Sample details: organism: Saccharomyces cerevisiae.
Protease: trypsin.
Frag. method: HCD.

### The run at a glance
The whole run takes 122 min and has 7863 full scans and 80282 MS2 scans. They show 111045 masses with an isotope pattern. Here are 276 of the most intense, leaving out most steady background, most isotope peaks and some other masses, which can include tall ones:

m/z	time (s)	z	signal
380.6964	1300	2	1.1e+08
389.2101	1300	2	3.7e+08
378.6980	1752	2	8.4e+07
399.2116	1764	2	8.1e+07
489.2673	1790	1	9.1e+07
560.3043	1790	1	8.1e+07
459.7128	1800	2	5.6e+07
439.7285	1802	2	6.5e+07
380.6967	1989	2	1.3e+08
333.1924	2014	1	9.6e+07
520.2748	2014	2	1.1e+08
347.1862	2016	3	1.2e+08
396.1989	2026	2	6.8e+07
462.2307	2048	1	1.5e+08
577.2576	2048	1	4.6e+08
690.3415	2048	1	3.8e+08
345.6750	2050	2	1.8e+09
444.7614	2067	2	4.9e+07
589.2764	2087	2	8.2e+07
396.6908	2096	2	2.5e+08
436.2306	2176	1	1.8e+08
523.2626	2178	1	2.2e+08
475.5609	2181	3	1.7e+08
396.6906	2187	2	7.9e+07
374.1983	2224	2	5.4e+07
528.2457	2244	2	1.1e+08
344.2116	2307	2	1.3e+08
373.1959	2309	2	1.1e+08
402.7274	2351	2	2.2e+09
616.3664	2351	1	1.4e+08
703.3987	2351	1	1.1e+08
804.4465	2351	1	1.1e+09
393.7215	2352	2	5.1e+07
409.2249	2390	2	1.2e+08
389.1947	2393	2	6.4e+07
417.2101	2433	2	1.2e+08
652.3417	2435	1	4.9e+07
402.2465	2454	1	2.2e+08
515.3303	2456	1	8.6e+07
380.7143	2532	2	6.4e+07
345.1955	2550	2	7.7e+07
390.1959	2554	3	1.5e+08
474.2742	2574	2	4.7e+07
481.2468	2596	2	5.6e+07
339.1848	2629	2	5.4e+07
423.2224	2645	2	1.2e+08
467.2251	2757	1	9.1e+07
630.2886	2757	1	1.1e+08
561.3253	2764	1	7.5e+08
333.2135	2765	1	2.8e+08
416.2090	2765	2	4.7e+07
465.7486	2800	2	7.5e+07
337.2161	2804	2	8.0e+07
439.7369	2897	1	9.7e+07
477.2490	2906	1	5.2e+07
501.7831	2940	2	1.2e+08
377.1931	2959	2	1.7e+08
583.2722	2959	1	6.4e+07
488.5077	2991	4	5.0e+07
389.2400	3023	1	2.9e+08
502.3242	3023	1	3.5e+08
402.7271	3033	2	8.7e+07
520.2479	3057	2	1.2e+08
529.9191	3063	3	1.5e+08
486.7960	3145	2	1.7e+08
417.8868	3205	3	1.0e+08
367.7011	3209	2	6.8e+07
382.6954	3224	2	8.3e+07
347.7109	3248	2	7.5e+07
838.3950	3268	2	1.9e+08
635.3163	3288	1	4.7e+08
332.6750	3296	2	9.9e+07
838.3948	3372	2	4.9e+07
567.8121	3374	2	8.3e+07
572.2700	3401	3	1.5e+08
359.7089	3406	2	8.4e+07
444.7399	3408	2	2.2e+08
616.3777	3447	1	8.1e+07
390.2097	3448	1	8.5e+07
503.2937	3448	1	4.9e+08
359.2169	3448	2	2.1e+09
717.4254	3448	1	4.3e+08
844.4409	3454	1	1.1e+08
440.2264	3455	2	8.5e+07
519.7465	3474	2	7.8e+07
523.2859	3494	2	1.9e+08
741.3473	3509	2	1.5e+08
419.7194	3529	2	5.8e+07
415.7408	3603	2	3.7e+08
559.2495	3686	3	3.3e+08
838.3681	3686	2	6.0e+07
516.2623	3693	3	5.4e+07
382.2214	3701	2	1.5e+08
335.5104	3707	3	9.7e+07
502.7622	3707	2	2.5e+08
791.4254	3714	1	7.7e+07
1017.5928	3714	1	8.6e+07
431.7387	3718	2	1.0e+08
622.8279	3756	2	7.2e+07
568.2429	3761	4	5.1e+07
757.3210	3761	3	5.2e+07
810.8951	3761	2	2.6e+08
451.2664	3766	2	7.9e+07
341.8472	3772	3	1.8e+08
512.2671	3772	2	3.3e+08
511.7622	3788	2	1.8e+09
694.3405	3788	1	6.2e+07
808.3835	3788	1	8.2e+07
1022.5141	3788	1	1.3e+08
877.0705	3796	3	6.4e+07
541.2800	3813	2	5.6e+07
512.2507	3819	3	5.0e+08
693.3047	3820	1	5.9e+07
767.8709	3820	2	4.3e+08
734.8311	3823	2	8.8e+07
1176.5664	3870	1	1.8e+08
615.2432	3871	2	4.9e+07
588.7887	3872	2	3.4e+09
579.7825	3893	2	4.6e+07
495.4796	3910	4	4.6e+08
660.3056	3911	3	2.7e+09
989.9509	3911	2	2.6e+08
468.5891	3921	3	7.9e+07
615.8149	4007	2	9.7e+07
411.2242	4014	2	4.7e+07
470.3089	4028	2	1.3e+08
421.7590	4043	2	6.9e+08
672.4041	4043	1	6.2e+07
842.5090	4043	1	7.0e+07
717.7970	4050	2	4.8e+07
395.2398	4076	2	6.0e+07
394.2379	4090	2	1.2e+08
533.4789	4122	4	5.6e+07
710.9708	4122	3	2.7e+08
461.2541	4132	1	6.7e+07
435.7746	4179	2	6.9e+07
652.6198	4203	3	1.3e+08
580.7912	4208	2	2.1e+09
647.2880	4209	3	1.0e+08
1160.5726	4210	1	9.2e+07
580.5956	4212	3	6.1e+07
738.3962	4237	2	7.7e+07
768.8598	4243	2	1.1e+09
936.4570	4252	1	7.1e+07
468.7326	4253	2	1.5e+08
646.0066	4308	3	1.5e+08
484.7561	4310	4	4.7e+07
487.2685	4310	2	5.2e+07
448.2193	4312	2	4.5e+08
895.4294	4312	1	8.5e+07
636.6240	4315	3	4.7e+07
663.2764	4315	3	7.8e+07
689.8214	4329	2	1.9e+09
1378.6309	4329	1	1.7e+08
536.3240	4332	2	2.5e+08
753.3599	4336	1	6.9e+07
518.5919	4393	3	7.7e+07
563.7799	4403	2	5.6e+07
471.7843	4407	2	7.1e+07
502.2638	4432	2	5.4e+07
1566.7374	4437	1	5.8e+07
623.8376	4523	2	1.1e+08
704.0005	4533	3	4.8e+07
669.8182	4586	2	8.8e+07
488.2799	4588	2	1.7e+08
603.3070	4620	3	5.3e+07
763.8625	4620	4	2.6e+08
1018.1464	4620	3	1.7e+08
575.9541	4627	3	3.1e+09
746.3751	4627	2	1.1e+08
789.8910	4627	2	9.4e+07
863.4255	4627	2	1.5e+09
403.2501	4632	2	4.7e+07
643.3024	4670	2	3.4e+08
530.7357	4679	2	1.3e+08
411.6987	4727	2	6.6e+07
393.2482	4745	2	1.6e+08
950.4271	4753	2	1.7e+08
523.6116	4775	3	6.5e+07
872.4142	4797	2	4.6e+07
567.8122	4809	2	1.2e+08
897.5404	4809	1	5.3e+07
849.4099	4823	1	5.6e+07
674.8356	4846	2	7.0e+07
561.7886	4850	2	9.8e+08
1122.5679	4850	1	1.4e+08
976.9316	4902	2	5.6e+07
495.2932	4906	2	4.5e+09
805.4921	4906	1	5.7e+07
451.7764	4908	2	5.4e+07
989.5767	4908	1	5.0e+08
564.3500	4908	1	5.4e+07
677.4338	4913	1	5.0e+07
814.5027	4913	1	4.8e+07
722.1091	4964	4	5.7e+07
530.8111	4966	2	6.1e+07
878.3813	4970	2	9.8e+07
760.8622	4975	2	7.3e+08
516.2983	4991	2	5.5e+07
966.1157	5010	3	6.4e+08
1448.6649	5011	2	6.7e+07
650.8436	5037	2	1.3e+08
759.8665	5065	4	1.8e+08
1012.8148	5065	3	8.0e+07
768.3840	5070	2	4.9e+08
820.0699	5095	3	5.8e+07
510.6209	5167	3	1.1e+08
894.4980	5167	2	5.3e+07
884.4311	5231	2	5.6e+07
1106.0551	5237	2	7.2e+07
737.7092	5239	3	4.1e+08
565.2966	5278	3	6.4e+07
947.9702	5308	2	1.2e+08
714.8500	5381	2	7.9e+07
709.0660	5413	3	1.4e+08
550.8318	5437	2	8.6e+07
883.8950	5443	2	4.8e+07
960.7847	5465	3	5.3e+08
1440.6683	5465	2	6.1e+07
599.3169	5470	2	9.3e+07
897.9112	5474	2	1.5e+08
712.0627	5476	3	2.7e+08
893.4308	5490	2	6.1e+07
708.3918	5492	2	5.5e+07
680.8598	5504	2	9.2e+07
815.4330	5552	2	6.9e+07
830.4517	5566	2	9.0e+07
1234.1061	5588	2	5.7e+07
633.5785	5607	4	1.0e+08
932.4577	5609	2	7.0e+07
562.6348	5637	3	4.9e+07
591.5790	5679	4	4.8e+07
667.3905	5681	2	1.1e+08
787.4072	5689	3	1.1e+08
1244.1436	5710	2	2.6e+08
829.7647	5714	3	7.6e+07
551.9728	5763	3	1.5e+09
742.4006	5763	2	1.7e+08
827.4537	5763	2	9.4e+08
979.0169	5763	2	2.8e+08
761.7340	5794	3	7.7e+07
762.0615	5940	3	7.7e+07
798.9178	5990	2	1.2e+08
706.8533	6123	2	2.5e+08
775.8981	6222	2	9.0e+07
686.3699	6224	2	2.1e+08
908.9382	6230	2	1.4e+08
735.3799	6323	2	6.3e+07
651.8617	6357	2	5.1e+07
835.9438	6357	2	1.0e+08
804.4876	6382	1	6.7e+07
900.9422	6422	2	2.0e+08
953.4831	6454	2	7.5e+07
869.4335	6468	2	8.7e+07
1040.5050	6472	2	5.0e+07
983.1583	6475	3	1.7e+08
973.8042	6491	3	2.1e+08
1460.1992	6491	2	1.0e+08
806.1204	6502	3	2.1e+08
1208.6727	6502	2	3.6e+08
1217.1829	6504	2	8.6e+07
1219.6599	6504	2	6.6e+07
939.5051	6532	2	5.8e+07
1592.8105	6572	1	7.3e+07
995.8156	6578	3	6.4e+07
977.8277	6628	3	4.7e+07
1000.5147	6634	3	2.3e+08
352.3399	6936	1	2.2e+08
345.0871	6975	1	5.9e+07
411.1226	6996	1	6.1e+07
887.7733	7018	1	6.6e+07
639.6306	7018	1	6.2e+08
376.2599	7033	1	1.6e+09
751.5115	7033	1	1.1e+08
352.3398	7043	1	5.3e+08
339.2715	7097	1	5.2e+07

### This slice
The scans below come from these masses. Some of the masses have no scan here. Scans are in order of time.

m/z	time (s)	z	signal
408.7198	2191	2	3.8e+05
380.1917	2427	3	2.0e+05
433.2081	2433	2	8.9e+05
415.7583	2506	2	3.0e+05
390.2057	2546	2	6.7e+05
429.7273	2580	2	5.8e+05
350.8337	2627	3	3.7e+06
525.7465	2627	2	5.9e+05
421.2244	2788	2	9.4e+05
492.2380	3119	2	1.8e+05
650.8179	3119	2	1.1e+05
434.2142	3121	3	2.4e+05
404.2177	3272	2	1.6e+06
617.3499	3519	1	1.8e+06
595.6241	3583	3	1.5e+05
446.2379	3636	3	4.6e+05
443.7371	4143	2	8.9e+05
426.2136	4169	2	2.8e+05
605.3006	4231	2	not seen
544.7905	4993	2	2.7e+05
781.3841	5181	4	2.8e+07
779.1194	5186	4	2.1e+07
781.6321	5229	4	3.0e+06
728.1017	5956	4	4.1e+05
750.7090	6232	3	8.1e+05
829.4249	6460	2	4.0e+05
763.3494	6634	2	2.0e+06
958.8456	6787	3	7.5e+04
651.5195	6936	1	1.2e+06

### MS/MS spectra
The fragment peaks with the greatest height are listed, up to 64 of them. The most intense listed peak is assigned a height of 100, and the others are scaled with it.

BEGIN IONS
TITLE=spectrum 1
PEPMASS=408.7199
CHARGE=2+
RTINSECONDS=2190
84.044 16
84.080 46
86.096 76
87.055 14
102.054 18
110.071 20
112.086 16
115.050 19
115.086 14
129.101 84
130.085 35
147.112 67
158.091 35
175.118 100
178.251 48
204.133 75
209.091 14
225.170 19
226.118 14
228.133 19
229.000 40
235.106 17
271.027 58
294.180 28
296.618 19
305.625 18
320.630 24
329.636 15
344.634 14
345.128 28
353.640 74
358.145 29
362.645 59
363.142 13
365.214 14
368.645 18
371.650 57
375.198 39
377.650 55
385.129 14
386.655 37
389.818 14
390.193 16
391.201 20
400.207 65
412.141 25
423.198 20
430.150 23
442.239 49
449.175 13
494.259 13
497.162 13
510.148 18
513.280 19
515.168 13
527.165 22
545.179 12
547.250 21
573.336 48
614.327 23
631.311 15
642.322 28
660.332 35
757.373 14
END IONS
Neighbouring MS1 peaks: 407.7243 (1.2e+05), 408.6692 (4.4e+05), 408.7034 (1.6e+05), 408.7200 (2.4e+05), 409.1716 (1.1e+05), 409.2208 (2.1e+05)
Proposed sequence: RLGDAER
How sure: 95%
Could also be: none in contention
Ions assigned:
ion	m/z
imm E-H2O	84.044
imm L/I	86.096
imm E	102.054
imm R-NH3	112.086
y(1)-NH3	158.091
y(1)	175.118
y(3)	375.198
p-NH3^2	400.207
b(4)	442.239
b(5)	513.280
y(5)	547.250
a(6)	614.327
b(6)	642.322
y(6)	660.332

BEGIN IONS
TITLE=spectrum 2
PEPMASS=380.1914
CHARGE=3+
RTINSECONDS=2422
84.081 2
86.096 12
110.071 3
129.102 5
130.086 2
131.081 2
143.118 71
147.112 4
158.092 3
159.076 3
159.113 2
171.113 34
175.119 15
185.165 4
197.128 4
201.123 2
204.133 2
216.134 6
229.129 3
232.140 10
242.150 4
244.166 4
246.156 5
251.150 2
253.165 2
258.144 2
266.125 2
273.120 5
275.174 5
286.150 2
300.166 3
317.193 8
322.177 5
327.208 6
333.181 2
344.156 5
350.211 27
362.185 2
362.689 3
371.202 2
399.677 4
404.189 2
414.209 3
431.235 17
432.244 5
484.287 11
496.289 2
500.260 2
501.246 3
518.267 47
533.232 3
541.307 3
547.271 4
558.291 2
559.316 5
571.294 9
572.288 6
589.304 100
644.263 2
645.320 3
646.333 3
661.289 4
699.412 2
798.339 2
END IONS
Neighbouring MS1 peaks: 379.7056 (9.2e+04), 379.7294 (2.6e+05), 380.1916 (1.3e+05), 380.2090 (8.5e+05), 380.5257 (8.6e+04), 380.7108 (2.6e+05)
Proposed sequence: VQIHQEGN[Deamidated]GR
How sure: 95%
Could also be: none in contention
Ions assigned:
ion	m/z
imm L/I	86.096
imm H	110.071
y(1)-NH3	158.092
y(1)	175.119
y(2)	232.140
y(7)^2	399.677
y(4)	404.189
y(5)	533.232
b(5)-NH3	589.304
y(6)-NH3	644.263
y(6)	661.289

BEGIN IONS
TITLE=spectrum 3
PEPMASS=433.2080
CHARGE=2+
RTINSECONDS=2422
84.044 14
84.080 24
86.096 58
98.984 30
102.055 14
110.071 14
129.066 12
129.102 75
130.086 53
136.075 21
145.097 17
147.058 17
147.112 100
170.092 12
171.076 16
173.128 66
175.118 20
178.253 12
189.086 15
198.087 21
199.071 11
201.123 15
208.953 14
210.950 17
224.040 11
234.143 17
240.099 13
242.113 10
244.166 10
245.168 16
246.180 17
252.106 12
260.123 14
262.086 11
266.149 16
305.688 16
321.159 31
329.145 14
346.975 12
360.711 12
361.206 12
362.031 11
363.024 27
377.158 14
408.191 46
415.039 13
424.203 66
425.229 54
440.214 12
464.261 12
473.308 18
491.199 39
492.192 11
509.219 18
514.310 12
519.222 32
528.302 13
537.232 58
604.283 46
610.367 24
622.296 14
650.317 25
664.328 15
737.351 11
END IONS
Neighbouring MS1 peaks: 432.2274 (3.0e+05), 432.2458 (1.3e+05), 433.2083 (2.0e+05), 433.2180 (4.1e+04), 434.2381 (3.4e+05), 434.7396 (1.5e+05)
Proposed sequence: QSIESC[+71.0371]K
How sure: 90%
Could also be: none in contention
Ions assigned:
ion	m/z
imm E-H2O	84.044
imm K-NH3	84.080
imm L/I	86.096
imm E	102.055
y(1)-H2O	129.102
y(1)-NH3	130.086
y(1)	147.112
b(2)-H2O	198.087
b(2)-NH3	199.071
y(2)	321.159
y(3)	408.191
p-H2O^2	424.203
b(4)-H2O	440.214
y(4)-H2O	519.222
y(4)	537.232
y(5)	650.317
y(6)	737.351

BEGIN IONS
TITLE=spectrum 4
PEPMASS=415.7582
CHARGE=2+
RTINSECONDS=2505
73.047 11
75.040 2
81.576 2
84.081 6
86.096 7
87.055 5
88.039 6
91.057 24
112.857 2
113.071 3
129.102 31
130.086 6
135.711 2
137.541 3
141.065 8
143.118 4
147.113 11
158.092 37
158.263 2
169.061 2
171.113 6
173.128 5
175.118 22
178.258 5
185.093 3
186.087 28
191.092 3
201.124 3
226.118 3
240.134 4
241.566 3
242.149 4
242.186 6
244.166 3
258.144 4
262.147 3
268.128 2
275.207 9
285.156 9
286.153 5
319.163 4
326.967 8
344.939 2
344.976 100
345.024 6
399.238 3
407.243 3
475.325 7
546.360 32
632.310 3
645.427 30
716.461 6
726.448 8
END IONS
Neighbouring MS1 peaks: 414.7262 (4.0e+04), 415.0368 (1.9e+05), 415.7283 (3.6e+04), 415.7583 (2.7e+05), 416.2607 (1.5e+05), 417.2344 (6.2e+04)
Proposed sequence: NAVASLKK
How sure: 99%
Could also be: none in contention
Ions assigned:
ion	m/z
imm K-NH3	84.081
imm L/I	86.096
a(1)	87.055
y(1)-H2O	129.102
y(1)-NH3	130.086
y(1)	147.113
a(2)	158.092
b(2)-NH3	169.061
b(2)	186.087
VAS-H2O internal	240.134
AVA internal	242.149
VAS internal	258.144
b(3)-NH3	268.128
y(2)	275.207
b(3)	285.156
p-NH3^2	407.243
y(4)	475.325
y(5)	546.360
y(6)	645.427
y(7)	716.461

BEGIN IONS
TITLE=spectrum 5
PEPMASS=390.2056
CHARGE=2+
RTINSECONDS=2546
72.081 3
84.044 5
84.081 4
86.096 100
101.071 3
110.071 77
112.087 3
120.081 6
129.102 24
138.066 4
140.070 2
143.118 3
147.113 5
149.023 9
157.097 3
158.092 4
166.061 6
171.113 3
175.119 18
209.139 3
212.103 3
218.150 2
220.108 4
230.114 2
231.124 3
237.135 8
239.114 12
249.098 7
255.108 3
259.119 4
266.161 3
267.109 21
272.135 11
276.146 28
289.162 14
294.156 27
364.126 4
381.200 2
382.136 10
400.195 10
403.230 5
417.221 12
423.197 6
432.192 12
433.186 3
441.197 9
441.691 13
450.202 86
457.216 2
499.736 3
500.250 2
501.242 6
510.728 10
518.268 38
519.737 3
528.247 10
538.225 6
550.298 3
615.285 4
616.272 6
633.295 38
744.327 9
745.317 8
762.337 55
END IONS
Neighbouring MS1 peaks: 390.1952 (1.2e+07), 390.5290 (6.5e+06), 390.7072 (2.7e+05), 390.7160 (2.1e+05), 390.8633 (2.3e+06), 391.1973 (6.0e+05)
Proposed sequence: QTFANAK
How sure: 90%
Could also be: none in contention
Ions assigned:
ion	m/z
imm Q-NH3	84.044
imm K-NH3	84.081
a(1)	101.071
imm F	120.081
y(1)-H2O	129.102
y(1)	147.113
b(2)-H2O	212.103
y(2)	218.150
b(2)	230.114
p-H2O^2	381.200
y(4)	403.230
y(5)	550.298
b(6)-H2O	615.285
b(6)-NH3	616.272
b(6)	633.295

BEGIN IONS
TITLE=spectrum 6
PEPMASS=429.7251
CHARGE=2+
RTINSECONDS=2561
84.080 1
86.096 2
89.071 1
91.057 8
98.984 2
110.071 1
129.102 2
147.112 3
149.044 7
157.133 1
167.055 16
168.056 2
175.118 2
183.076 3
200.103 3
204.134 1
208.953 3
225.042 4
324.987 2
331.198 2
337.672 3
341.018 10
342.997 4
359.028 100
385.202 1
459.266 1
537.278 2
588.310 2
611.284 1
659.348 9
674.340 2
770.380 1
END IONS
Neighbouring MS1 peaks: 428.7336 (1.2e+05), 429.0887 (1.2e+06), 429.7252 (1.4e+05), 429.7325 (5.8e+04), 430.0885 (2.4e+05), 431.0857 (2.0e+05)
Proposed sequence: AQAENLGR
How sure: 90%
Could also be: none in contention
Ions assigned:
ion	m/z
imm L/I	86.096
y(1)	175.118
b(2)-NH3	183.076
b(2)	200.103
y(7)-H2O^2	385.202
y(4)	459.266
y(5)	588.310
y(6)	659.348
y(7)-NH3	770.380

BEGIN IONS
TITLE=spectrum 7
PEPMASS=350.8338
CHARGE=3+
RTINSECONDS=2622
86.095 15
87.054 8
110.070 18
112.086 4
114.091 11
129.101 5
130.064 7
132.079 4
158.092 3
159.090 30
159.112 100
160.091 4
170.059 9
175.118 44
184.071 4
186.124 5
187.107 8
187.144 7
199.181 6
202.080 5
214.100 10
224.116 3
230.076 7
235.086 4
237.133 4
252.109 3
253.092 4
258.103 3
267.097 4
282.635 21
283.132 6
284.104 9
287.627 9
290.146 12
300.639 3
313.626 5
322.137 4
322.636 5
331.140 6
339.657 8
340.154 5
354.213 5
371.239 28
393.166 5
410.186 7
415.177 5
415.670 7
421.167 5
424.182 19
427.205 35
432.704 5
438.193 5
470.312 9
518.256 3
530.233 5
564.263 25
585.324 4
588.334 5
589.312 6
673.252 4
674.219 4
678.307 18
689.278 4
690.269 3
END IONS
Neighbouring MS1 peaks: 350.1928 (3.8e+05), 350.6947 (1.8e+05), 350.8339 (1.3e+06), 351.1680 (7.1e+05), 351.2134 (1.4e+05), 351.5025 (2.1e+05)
Proposed sequence: SVWNHHDR
How sure: 99%
Could also be: none in contention
Ions assigned:
ion	m/z
imm N	87.054
imm H	110.070
imm R-NH3	112.086
y(1)-NH3	158.092
imm W	159.090
a(2)	159.112
imm W iso1	160.091
y(1)	175.118
b(2)	187.107
NH-CO internal	224.116
NH internal	252.109
HD internal	253.092
y(4)^2	282.635
y(2)	290.146
y(5)-NH3^2	331.140
y(5)^2	339.657
y(6)-NH3^2	424.182
y(3)	427.205
y(4)	564.263
y(5)	678.307

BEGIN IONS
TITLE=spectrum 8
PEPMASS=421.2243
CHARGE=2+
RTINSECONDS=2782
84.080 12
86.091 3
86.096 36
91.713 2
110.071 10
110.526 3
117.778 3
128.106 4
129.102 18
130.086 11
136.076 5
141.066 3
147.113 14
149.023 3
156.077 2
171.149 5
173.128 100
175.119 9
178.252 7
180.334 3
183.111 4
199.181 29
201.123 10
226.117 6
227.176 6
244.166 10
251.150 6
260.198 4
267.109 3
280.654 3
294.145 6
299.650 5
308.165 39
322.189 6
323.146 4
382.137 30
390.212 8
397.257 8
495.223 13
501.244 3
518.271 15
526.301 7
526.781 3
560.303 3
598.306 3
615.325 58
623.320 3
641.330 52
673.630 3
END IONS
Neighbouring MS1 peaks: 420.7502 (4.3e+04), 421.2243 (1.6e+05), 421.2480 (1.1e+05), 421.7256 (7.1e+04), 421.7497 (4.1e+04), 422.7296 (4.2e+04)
Proposed sequence: SIDEHIK
How sure: 98%
Could also be: none in contention
Ions assigned:
ion	m/z
imm K-NH3	84.080
imm L/I	86.096
imm H	110.071
y(1)-H2O	129.102
y(1)-NH3	130.086
y(1)	147.113
a(2)	173.128
b(2)-H2O	183.111
b(2)	201.123
HI internal	251.150
y(2)	260.198
EH internal	267.109
DEH internal	382.137
y(3)	397.257
IDEH internal	495.223
y(4)	526.301
y(5)-H2O	623.320
y(5)	641.330

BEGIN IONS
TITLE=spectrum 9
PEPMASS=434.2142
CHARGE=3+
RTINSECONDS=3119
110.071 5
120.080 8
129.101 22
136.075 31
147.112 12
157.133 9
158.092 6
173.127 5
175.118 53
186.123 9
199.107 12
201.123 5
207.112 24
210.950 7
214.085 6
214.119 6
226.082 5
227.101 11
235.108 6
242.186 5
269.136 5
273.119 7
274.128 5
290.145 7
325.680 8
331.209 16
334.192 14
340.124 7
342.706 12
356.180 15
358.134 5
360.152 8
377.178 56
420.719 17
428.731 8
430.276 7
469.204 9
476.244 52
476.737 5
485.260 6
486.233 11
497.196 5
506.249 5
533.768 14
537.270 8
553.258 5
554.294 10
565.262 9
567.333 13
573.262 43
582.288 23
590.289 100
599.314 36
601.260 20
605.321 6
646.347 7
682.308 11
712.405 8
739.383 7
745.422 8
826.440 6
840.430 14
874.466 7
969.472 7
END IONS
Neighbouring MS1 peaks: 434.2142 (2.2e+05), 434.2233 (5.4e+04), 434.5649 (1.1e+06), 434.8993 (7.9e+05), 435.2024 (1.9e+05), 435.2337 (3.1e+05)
Proposed sequence: YAPETGDHVVGR
How sure: 99%
Could also be: none in contention
Ions assigned:
ion	m/z
imm H	110.071
imm Y	136.075
y(1)-NH3	158.092
y(1)	175.118
a(2)	207.112
b(2)	235.108
y(3)	331.209
y(10)^3	356.180
y(8)^2	420.719
y(4)	430.276
y(10)^2	533.768
y(5)	567.333
b(6)-H2O	601.260
y(7)	739.383
y(8)	840.430
y(9)	969.472

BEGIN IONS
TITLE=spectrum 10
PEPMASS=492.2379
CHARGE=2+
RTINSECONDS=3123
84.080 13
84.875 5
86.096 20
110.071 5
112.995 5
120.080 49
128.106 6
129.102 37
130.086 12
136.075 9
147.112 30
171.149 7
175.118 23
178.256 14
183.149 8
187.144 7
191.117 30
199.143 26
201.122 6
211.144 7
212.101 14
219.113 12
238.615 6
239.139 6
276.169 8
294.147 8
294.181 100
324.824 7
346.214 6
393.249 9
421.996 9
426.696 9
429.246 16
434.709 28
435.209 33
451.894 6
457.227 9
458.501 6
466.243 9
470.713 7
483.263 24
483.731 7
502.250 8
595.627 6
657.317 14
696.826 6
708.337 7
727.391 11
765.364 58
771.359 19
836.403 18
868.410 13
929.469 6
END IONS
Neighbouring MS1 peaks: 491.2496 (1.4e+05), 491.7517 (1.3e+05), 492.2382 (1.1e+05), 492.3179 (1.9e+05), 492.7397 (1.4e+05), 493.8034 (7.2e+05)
Proposed sequence: FAGGNAYQR
How sure: 98%
Could also be: none in contention
Ions assigned:
ion	m/z
imm F	120.080
imm Y	136.075
y(1)	175.118
a(2)	191.117
b(2)	219.113
y(3)	466.243
p-NH3^2	483.731
y(6)	708.337
y(7)	765.364
y(8)	836.403

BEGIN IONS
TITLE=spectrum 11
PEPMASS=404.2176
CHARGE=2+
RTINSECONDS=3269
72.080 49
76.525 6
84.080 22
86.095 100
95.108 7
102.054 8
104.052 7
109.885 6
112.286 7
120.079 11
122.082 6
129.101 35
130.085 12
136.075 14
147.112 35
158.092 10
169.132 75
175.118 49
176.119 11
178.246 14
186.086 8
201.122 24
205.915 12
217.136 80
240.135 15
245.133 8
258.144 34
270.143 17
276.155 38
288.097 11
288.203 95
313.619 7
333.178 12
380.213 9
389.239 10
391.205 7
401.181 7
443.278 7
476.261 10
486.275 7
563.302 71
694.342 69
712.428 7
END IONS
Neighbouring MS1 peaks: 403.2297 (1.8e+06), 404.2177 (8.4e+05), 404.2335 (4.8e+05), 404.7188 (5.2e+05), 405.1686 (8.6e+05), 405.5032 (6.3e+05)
Proposed sequence: IMSSIEK
How sure: 80%
Could also be: something else (20%)
Ions assigned:
ion	m/z
imm K-NH3	84.080
imm L/I	86.095
imm E	102.054
imm M	104.052
y(1)-H2O	129.101
y(1)-NH3	130.085
y(1)	147.112
SI internal	201.122
a(2)	217.136
b(2)	245.133
y(2)-H2O	258.144
y(2)	276.155
y(3)	389.239
b(4)-H2O	401.181
y(5)	563.302
y(6)	694.342

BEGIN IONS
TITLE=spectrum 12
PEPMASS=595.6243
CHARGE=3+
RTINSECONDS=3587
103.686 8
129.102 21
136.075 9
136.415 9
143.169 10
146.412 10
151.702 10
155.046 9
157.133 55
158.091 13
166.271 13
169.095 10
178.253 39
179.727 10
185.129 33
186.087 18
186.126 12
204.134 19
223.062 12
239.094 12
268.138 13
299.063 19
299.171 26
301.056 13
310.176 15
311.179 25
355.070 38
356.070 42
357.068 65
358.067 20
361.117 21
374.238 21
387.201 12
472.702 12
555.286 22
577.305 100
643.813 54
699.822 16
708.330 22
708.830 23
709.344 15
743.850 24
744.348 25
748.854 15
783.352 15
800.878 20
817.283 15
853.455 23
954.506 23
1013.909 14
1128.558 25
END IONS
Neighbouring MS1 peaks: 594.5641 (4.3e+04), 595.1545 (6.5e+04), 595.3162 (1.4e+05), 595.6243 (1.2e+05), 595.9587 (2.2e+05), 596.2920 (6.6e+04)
Proposed sequence: ALNAEGTC[+71.0371]TGEHGVGIGK
How sure: 90%
Could also be: none in contention
Ions assigned:
ion	m/z
y(1)-H2O	129.102
a(2)	157.133
b(2)	185.129
y(2)-H2O	186.126
y(2)	204.134
b(3)	299.171
y(4)	374.238
y(13)^2	643.813
y(14)-NH3^2	699.822
y(14)^2	708.330
y(14)^2 iso1	708.830
y(15)^2	743.850
y(15)^2 iso1	744.348
y(16)^2	800.878
y(9)	853.455
y(10)	954.506
y(11)	1128.558

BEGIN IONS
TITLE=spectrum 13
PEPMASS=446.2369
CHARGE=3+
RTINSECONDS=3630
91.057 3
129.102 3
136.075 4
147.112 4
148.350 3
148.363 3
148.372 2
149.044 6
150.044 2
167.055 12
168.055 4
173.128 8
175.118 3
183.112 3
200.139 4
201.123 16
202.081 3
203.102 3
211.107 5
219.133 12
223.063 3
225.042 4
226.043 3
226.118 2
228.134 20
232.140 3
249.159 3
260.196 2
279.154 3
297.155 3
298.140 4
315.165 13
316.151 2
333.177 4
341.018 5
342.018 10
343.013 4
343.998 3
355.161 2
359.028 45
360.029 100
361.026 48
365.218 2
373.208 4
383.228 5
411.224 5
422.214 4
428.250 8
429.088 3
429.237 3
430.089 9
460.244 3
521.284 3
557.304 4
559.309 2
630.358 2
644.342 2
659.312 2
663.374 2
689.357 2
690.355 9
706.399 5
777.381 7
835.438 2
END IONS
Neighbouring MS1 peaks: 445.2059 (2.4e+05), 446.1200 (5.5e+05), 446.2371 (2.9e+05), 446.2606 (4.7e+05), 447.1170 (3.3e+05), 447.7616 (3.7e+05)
Proposed sequence: HGGAVVATSPLDGR
How sure: 90%
Could also be: none in contention
Ions assigned:
ion	m/z
y(1)	175.118
y(2)	232.140
y(5)^2	279.154
b(5)	422.214
y(4)	460.244
b(6)	521.284
y(5)	557.304
y(6)	644.342

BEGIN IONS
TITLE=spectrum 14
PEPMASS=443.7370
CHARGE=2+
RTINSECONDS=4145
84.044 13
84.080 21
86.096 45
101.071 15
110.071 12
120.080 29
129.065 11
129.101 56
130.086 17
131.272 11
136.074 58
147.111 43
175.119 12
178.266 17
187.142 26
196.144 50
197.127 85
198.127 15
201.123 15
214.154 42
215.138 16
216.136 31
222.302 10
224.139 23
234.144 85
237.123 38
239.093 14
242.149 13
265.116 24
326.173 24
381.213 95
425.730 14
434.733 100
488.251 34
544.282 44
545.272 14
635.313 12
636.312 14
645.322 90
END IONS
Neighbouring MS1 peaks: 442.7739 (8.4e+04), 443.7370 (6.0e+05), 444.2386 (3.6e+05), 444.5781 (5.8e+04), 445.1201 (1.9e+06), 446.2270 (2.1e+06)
Proposed sequence: QITYFSK
How sure: 99%
Could also be: none in contention
Ions assigned:
ion	m/z
imm Q-NH3	84.044
imm K-NH3	84.080
imm L/I	86.096
a(1)	101.071
imm F	120.080
y(1)-H2O	129.101
y(1)-NH3	130.086
imm Y	136.074
y(1)	147.111
IT-CO internal	187.142
IT-H2O internal	197.127
a(2)	214.154
IT internal	215.138
y(2)-H2O	216.136
b(2)-H2O	224.139
y(2)	234.144
TY-CO internal	237.123
b(2)	242.149
TY internal	265.116
b(3)-NH3	326.173
y(3)	381.213
p-H2O^2	434.733
b(4)-H2O	488.251
y(4)	544.282
b(5)-H2O	635.313
y(5)	645.322

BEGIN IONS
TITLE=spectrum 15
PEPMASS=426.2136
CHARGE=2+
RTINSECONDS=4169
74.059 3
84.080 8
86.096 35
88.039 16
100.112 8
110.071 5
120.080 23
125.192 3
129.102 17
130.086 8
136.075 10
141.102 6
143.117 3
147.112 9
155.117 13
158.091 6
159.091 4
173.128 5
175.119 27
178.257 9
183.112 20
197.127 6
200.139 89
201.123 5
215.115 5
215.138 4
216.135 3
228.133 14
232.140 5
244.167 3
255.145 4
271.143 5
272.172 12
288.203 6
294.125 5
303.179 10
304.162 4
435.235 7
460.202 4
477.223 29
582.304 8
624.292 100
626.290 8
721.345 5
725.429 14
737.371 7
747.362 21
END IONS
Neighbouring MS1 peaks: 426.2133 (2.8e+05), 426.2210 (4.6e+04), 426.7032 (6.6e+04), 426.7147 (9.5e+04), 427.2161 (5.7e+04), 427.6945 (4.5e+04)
Proposed sequence: NIFC[+71.0371]AGR
How sure: 90%
Could also be: none in contention
Ions assigned:
ion	m/z
imm L/I	86.096
imm F	120.080
y(1)-NH3	158.091
y(1)	175.119
a(2)	200.139
y(2)-NH3	215.115
b(2)	228.133
y(2)	232.140
y(3)	303.179
y(4)-NH3	460.202
y(4)	477.223
y(5)	624.292
y(6)	737.371

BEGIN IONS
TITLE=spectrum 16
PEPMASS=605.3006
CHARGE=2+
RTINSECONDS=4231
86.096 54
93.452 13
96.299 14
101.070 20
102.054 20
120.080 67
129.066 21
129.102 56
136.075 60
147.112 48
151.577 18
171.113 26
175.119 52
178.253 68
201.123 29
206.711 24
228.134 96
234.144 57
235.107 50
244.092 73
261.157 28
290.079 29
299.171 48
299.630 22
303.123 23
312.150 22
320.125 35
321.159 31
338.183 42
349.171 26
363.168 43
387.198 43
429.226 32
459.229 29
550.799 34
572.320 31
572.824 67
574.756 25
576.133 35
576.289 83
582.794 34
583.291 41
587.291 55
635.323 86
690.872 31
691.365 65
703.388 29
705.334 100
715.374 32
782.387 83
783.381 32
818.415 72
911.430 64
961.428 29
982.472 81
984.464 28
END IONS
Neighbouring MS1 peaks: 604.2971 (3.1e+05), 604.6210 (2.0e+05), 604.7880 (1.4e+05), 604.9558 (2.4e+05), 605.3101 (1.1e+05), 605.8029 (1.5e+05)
Proposed sequence: GAVAEFGGVTC[+71.0371]K
How sure: 90%
Could also be: none in contention
Ions assigned:
ion	m/z
a(2)	101.070
imm E	102.054
imm F	120.080
b(2)	129.066
y(1)-H2O	129.102
y(1)	147.112
b(3)	228.134
b(4)	299.171
y(2)	321.159
y(6)	635.323
y(7)	782.387
y(8)	911.430
y(9)	982.472

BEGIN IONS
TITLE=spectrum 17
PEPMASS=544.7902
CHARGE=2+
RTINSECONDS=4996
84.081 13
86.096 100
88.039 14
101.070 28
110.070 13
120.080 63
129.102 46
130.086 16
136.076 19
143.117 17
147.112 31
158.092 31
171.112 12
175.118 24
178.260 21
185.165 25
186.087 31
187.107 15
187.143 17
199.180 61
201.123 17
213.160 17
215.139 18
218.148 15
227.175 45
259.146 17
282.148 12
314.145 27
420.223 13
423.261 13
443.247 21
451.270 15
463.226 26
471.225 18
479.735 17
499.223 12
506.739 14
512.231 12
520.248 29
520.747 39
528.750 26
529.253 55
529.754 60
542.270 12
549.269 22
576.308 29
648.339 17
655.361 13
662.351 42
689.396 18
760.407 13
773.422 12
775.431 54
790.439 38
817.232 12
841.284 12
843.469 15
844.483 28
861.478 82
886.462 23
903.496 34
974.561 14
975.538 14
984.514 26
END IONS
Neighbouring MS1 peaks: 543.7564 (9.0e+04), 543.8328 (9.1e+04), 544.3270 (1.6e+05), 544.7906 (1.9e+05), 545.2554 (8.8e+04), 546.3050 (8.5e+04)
Proposed sequence: NAQLLESWK
How sure: 99%
Could also be: none in contention
Ions assigned:
ion	m/z
imm K-NH3	84.081
imm L/I	86.096
imm Q	101.070
y(1)-H2O	129.102
y(1)-NH3	130.086
y(1)	147.112
a(2)	158.092
b(2)	186.087
b(3)	314.145
y(3)	420.223
y(7)-H2O^2	443.247
y(4)	549.269
y(5)	662.351
y(6)	775.431
y(7)-NH3	886.462
y(7)	903.496

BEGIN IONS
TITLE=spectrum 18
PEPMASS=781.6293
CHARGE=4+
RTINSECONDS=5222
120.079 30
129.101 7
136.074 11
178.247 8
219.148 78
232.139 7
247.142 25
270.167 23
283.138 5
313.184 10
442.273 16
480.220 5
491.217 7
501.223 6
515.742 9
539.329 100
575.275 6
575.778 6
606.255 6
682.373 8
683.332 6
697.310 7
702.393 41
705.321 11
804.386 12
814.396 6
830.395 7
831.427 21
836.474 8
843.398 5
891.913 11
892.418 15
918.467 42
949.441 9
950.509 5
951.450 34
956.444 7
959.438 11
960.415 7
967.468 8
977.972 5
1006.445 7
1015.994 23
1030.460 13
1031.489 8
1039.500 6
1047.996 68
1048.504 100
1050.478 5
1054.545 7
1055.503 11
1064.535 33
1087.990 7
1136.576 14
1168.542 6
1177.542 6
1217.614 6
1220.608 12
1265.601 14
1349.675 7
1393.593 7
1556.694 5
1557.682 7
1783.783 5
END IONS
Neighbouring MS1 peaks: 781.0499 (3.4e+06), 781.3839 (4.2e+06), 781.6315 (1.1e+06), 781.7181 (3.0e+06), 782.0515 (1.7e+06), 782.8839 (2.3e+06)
Proposed sequence: not identified

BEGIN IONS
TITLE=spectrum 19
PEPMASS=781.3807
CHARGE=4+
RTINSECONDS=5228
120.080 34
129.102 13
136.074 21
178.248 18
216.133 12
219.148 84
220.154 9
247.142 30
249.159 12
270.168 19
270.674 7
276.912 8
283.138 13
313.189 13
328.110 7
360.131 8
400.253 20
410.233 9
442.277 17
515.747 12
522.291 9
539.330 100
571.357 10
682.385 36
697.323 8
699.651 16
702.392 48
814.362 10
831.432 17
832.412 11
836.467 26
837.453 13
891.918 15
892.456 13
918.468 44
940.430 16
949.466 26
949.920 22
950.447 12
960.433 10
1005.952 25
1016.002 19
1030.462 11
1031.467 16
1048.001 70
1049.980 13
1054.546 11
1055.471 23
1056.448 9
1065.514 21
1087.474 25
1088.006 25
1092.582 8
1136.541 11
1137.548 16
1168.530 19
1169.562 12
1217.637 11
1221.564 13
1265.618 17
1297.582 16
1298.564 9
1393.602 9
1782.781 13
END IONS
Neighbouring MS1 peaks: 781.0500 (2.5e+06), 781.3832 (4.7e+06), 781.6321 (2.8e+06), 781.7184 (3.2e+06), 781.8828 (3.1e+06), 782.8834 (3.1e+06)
Proposed sequence: KLSAPGQPGLYIDQDELEIDEDEYKEK
How sure: 90%
Could also be: none in contention
Ions assigned:
ion	m/z
y(1)-H2O	129.102
imm Y	136.074
b(5)^2	249.159
PGQ internal	283.138
b(4)	400.253
b(7)	682.385
y(11)-NH3^2	697.323
b(9)	836.467
y(7)	940.430
y(16)^2	1005.952
y(8)	1055.471
y(17)^2	1087.474
y(9)	1168.530
y(10)	1297.582
y(14)	1782.781

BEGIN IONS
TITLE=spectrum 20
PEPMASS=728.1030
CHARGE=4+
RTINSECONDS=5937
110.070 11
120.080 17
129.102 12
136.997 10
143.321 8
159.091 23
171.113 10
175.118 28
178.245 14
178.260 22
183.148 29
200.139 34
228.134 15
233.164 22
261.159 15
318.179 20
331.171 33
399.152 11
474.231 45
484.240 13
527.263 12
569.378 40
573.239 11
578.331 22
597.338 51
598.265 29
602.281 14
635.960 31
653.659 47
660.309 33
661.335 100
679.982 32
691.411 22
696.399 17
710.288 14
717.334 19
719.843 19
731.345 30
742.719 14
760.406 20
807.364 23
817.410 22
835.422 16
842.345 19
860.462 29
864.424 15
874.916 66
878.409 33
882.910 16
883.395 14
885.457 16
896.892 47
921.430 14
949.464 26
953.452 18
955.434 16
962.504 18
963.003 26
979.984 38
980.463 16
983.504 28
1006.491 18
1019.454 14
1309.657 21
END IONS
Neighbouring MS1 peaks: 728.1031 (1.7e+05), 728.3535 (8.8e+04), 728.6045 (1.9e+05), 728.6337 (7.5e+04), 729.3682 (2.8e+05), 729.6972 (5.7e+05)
Proposed sequence: TM[Oxidation]NHNDLIWVHDYHLMLVPEM[Oxidation]LR
How sure: 90%
Could also be: none in contention
Ions assigned:
ion	m/z
imm H	110.070
imm W	159.091
y(1)	175.118
y(5)^2	331.171
y(5)-CH4SO	597.338
b(14)^3	598.265
b(15)^3	635.960
y(5)	661.335
y(6)-CH4SO	696.399
b(17)^3	717.334
y(6)	760.406
y(13)^2	835.422
b(7)	842.345
b(14)^2	896.892
b(15)^2	953.452
b(8)	955.434

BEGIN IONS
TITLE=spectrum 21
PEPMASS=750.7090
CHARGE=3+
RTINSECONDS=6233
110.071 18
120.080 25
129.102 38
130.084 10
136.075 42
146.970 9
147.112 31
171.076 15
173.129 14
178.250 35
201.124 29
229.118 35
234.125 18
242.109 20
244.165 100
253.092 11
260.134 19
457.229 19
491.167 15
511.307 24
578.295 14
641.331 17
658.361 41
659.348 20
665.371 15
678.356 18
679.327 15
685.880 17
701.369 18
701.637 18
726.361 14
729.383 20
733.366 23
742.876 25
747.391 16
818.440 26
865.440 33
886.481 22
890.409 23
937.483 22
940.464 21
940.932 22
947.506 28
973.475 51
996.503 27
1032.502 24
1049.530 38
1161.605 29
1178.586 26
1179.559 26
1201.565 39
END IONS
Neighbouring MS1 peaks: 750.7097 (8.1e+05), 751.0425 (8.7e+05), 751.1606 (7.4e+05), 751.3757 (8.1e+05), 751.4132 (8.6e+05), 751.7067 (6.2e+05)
Proposed sequence: KLEC[+71.0371]IAEDVEYEVFHVQK
How sure: 90%
Could also be: none in contention
Ions assigned:
ion	m/z
imm H	110.071
imm F	120.080
y(1)-H2O	129.102
y(1)-NH3	130.084
imm Y	136.075
y(1)	147.112
y(4)	511.307
b(5)-NH3	641.331
b(5)	658.361
b(6)	729.383
y(7)	886.481
y(15)^2	940.464
b(8)	973.475
y(8)-NH3	1032.502
y(8)	1049.530
y(9)	1178.586
b(10)	1201.565

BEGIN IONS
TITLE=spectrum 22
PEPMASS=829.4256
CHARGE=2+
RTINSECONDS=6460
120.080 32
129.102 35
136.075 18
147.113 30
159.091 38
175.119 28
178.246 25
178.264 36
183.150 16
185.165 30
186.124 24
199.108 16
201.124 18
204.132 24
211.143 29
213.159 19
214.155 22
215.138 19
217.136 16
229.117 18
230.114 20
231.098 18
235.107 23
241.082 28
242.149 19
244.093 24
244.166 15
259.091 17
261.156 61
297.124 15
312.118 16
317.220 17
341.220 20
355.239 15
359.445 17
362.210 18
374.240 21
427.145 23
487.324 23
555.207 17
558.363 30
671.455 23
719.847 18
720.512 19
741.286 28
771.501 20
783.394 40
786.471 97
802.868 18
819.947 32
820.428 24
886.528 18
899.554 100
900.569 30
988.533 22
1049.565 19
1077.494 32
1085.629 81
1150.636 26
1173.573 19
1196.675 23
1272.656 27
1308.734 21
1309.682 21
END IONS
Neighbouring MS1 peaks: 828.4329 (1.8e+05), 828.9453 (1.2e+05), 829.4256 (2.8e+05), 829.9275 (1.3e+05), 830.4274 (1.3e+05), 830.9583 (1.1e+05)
Proposed sequence: EEADQWLDLALLGGK
How sure: 99%
Could also be: none in contention
Ions assigned:
ion	m/z
y(1)-H2O	129.102
y(1)	147.113
imm W	159.091
y(2)-H2O	186.124
LD-CO internal	201.124
y(2)	204.132
LD internal	229.117
a(2)	231.098
b(2)-H2O	241.082
DQ internal	244.093
b(2)	259.091
y(3)	261.156
b(3)-H2O	312.118
LLGG internal	341.220
y(4)	374.240
b(4)-H2O	427.145
y(5)	487.324
b(5)-H2O	555.207
y(6)	558.363
y(7)	671.455
b(6)-H2O	741.286
y(8)	786.471
p-H2O^2	820.428
y(9)	899.554
y(10)	1085.629
y(11)-NH3	1196.675

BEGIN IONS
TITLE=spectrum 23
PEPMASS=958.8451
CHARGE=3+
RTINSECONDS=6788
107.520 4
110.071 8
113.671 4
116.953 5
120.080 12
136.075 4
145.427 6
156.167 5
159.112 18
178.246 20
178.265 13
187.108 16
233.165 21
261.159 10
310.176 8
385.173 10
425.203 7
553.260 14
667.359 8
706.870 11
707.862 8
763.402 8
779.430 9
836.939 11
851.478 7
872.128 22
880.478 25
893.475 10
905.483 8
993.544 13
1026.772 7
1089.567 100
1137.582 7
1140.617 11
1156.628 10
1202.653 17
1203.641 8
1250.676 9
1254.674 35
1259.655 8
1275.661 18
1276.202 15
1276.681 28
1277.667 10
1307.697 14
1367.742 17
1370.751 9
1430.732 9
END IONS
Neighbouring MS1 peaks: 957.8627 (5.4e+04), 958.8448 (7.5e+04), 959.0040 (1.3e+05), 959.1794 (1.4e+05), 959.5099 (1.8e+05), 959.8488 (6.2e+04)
Proposed sequence: FLPAADALLEM[Oxidation]IVLHLPSPVTAQAYR with a sodium ion in place of a proton (+21.982 Da); the site is not settled
How sure: 40%
Could also be: something else (60%)
Ions assigned:
ion	m/z
imm H	110.071
imm F	120.080
imm Y	136.075
a(2)	233.165
b(2)	261.159
b(15)^2	836.939
y(24)^3	872.128
b(16)^2	893.475
y(8)	905.483
y(10)	1089.567
y(11)	1202.653
b(12)-CH4SO	1259.655
y(24)^2	1307.697

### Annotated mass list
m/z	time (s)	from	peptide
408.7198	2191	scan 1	RLGDAER
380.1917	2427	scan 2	VQIHQEGN[Deamidated]GR
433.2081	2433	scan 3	QSIESC[+71.0371]K
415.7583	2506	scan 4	NAVASLKK
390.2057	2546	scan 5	QTFANAK
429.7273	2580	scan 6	AQAENLGR
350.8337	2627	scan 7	SVWNHHDR
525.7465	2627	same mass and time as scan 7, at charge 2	SVWNHHDR
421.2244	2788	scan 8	SIDEHIK
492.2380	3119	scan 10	FAGGNAYQR
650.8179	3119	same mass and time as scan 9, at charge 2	YAPETGDHVVGR
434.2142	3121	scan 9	YAPETGDHVVGR
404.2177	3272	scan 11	IMSSIEK (uncertain)
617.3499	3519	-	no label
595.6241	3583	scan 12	ALNAEGTC[+71.0371]TGEHGVGIGK
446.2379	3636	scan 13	HGGAVVATSPLDGR
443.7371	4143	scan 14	QITYFSK
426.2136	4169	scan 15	NIFC[+71.0371]AGR
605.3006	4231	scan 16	GAVAEFGGVTC[+71.0371]K
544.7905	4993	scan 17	NAQLLESWK
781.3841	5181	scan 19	KLSAPGQPGLYIDQDELEIDEDEYKEK
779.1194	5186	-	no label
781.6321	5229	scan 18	no label
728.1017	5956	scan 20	TM[Oxidation]NHNDLIWVHDYHLMLVPEM[Oxidation]LR
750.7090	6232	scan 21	KLEC[+71.0371]IAEDVEYEVFHVQK
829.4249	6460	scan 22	EEADQWLDLALLGGK
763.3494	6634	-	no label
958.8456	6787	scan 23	FLPAADALLEM[Oxidation]IVLHLPSPVTAQAYR plus a sodium ion in place of a proton (+21.982 Da), site not determined (only a guess)
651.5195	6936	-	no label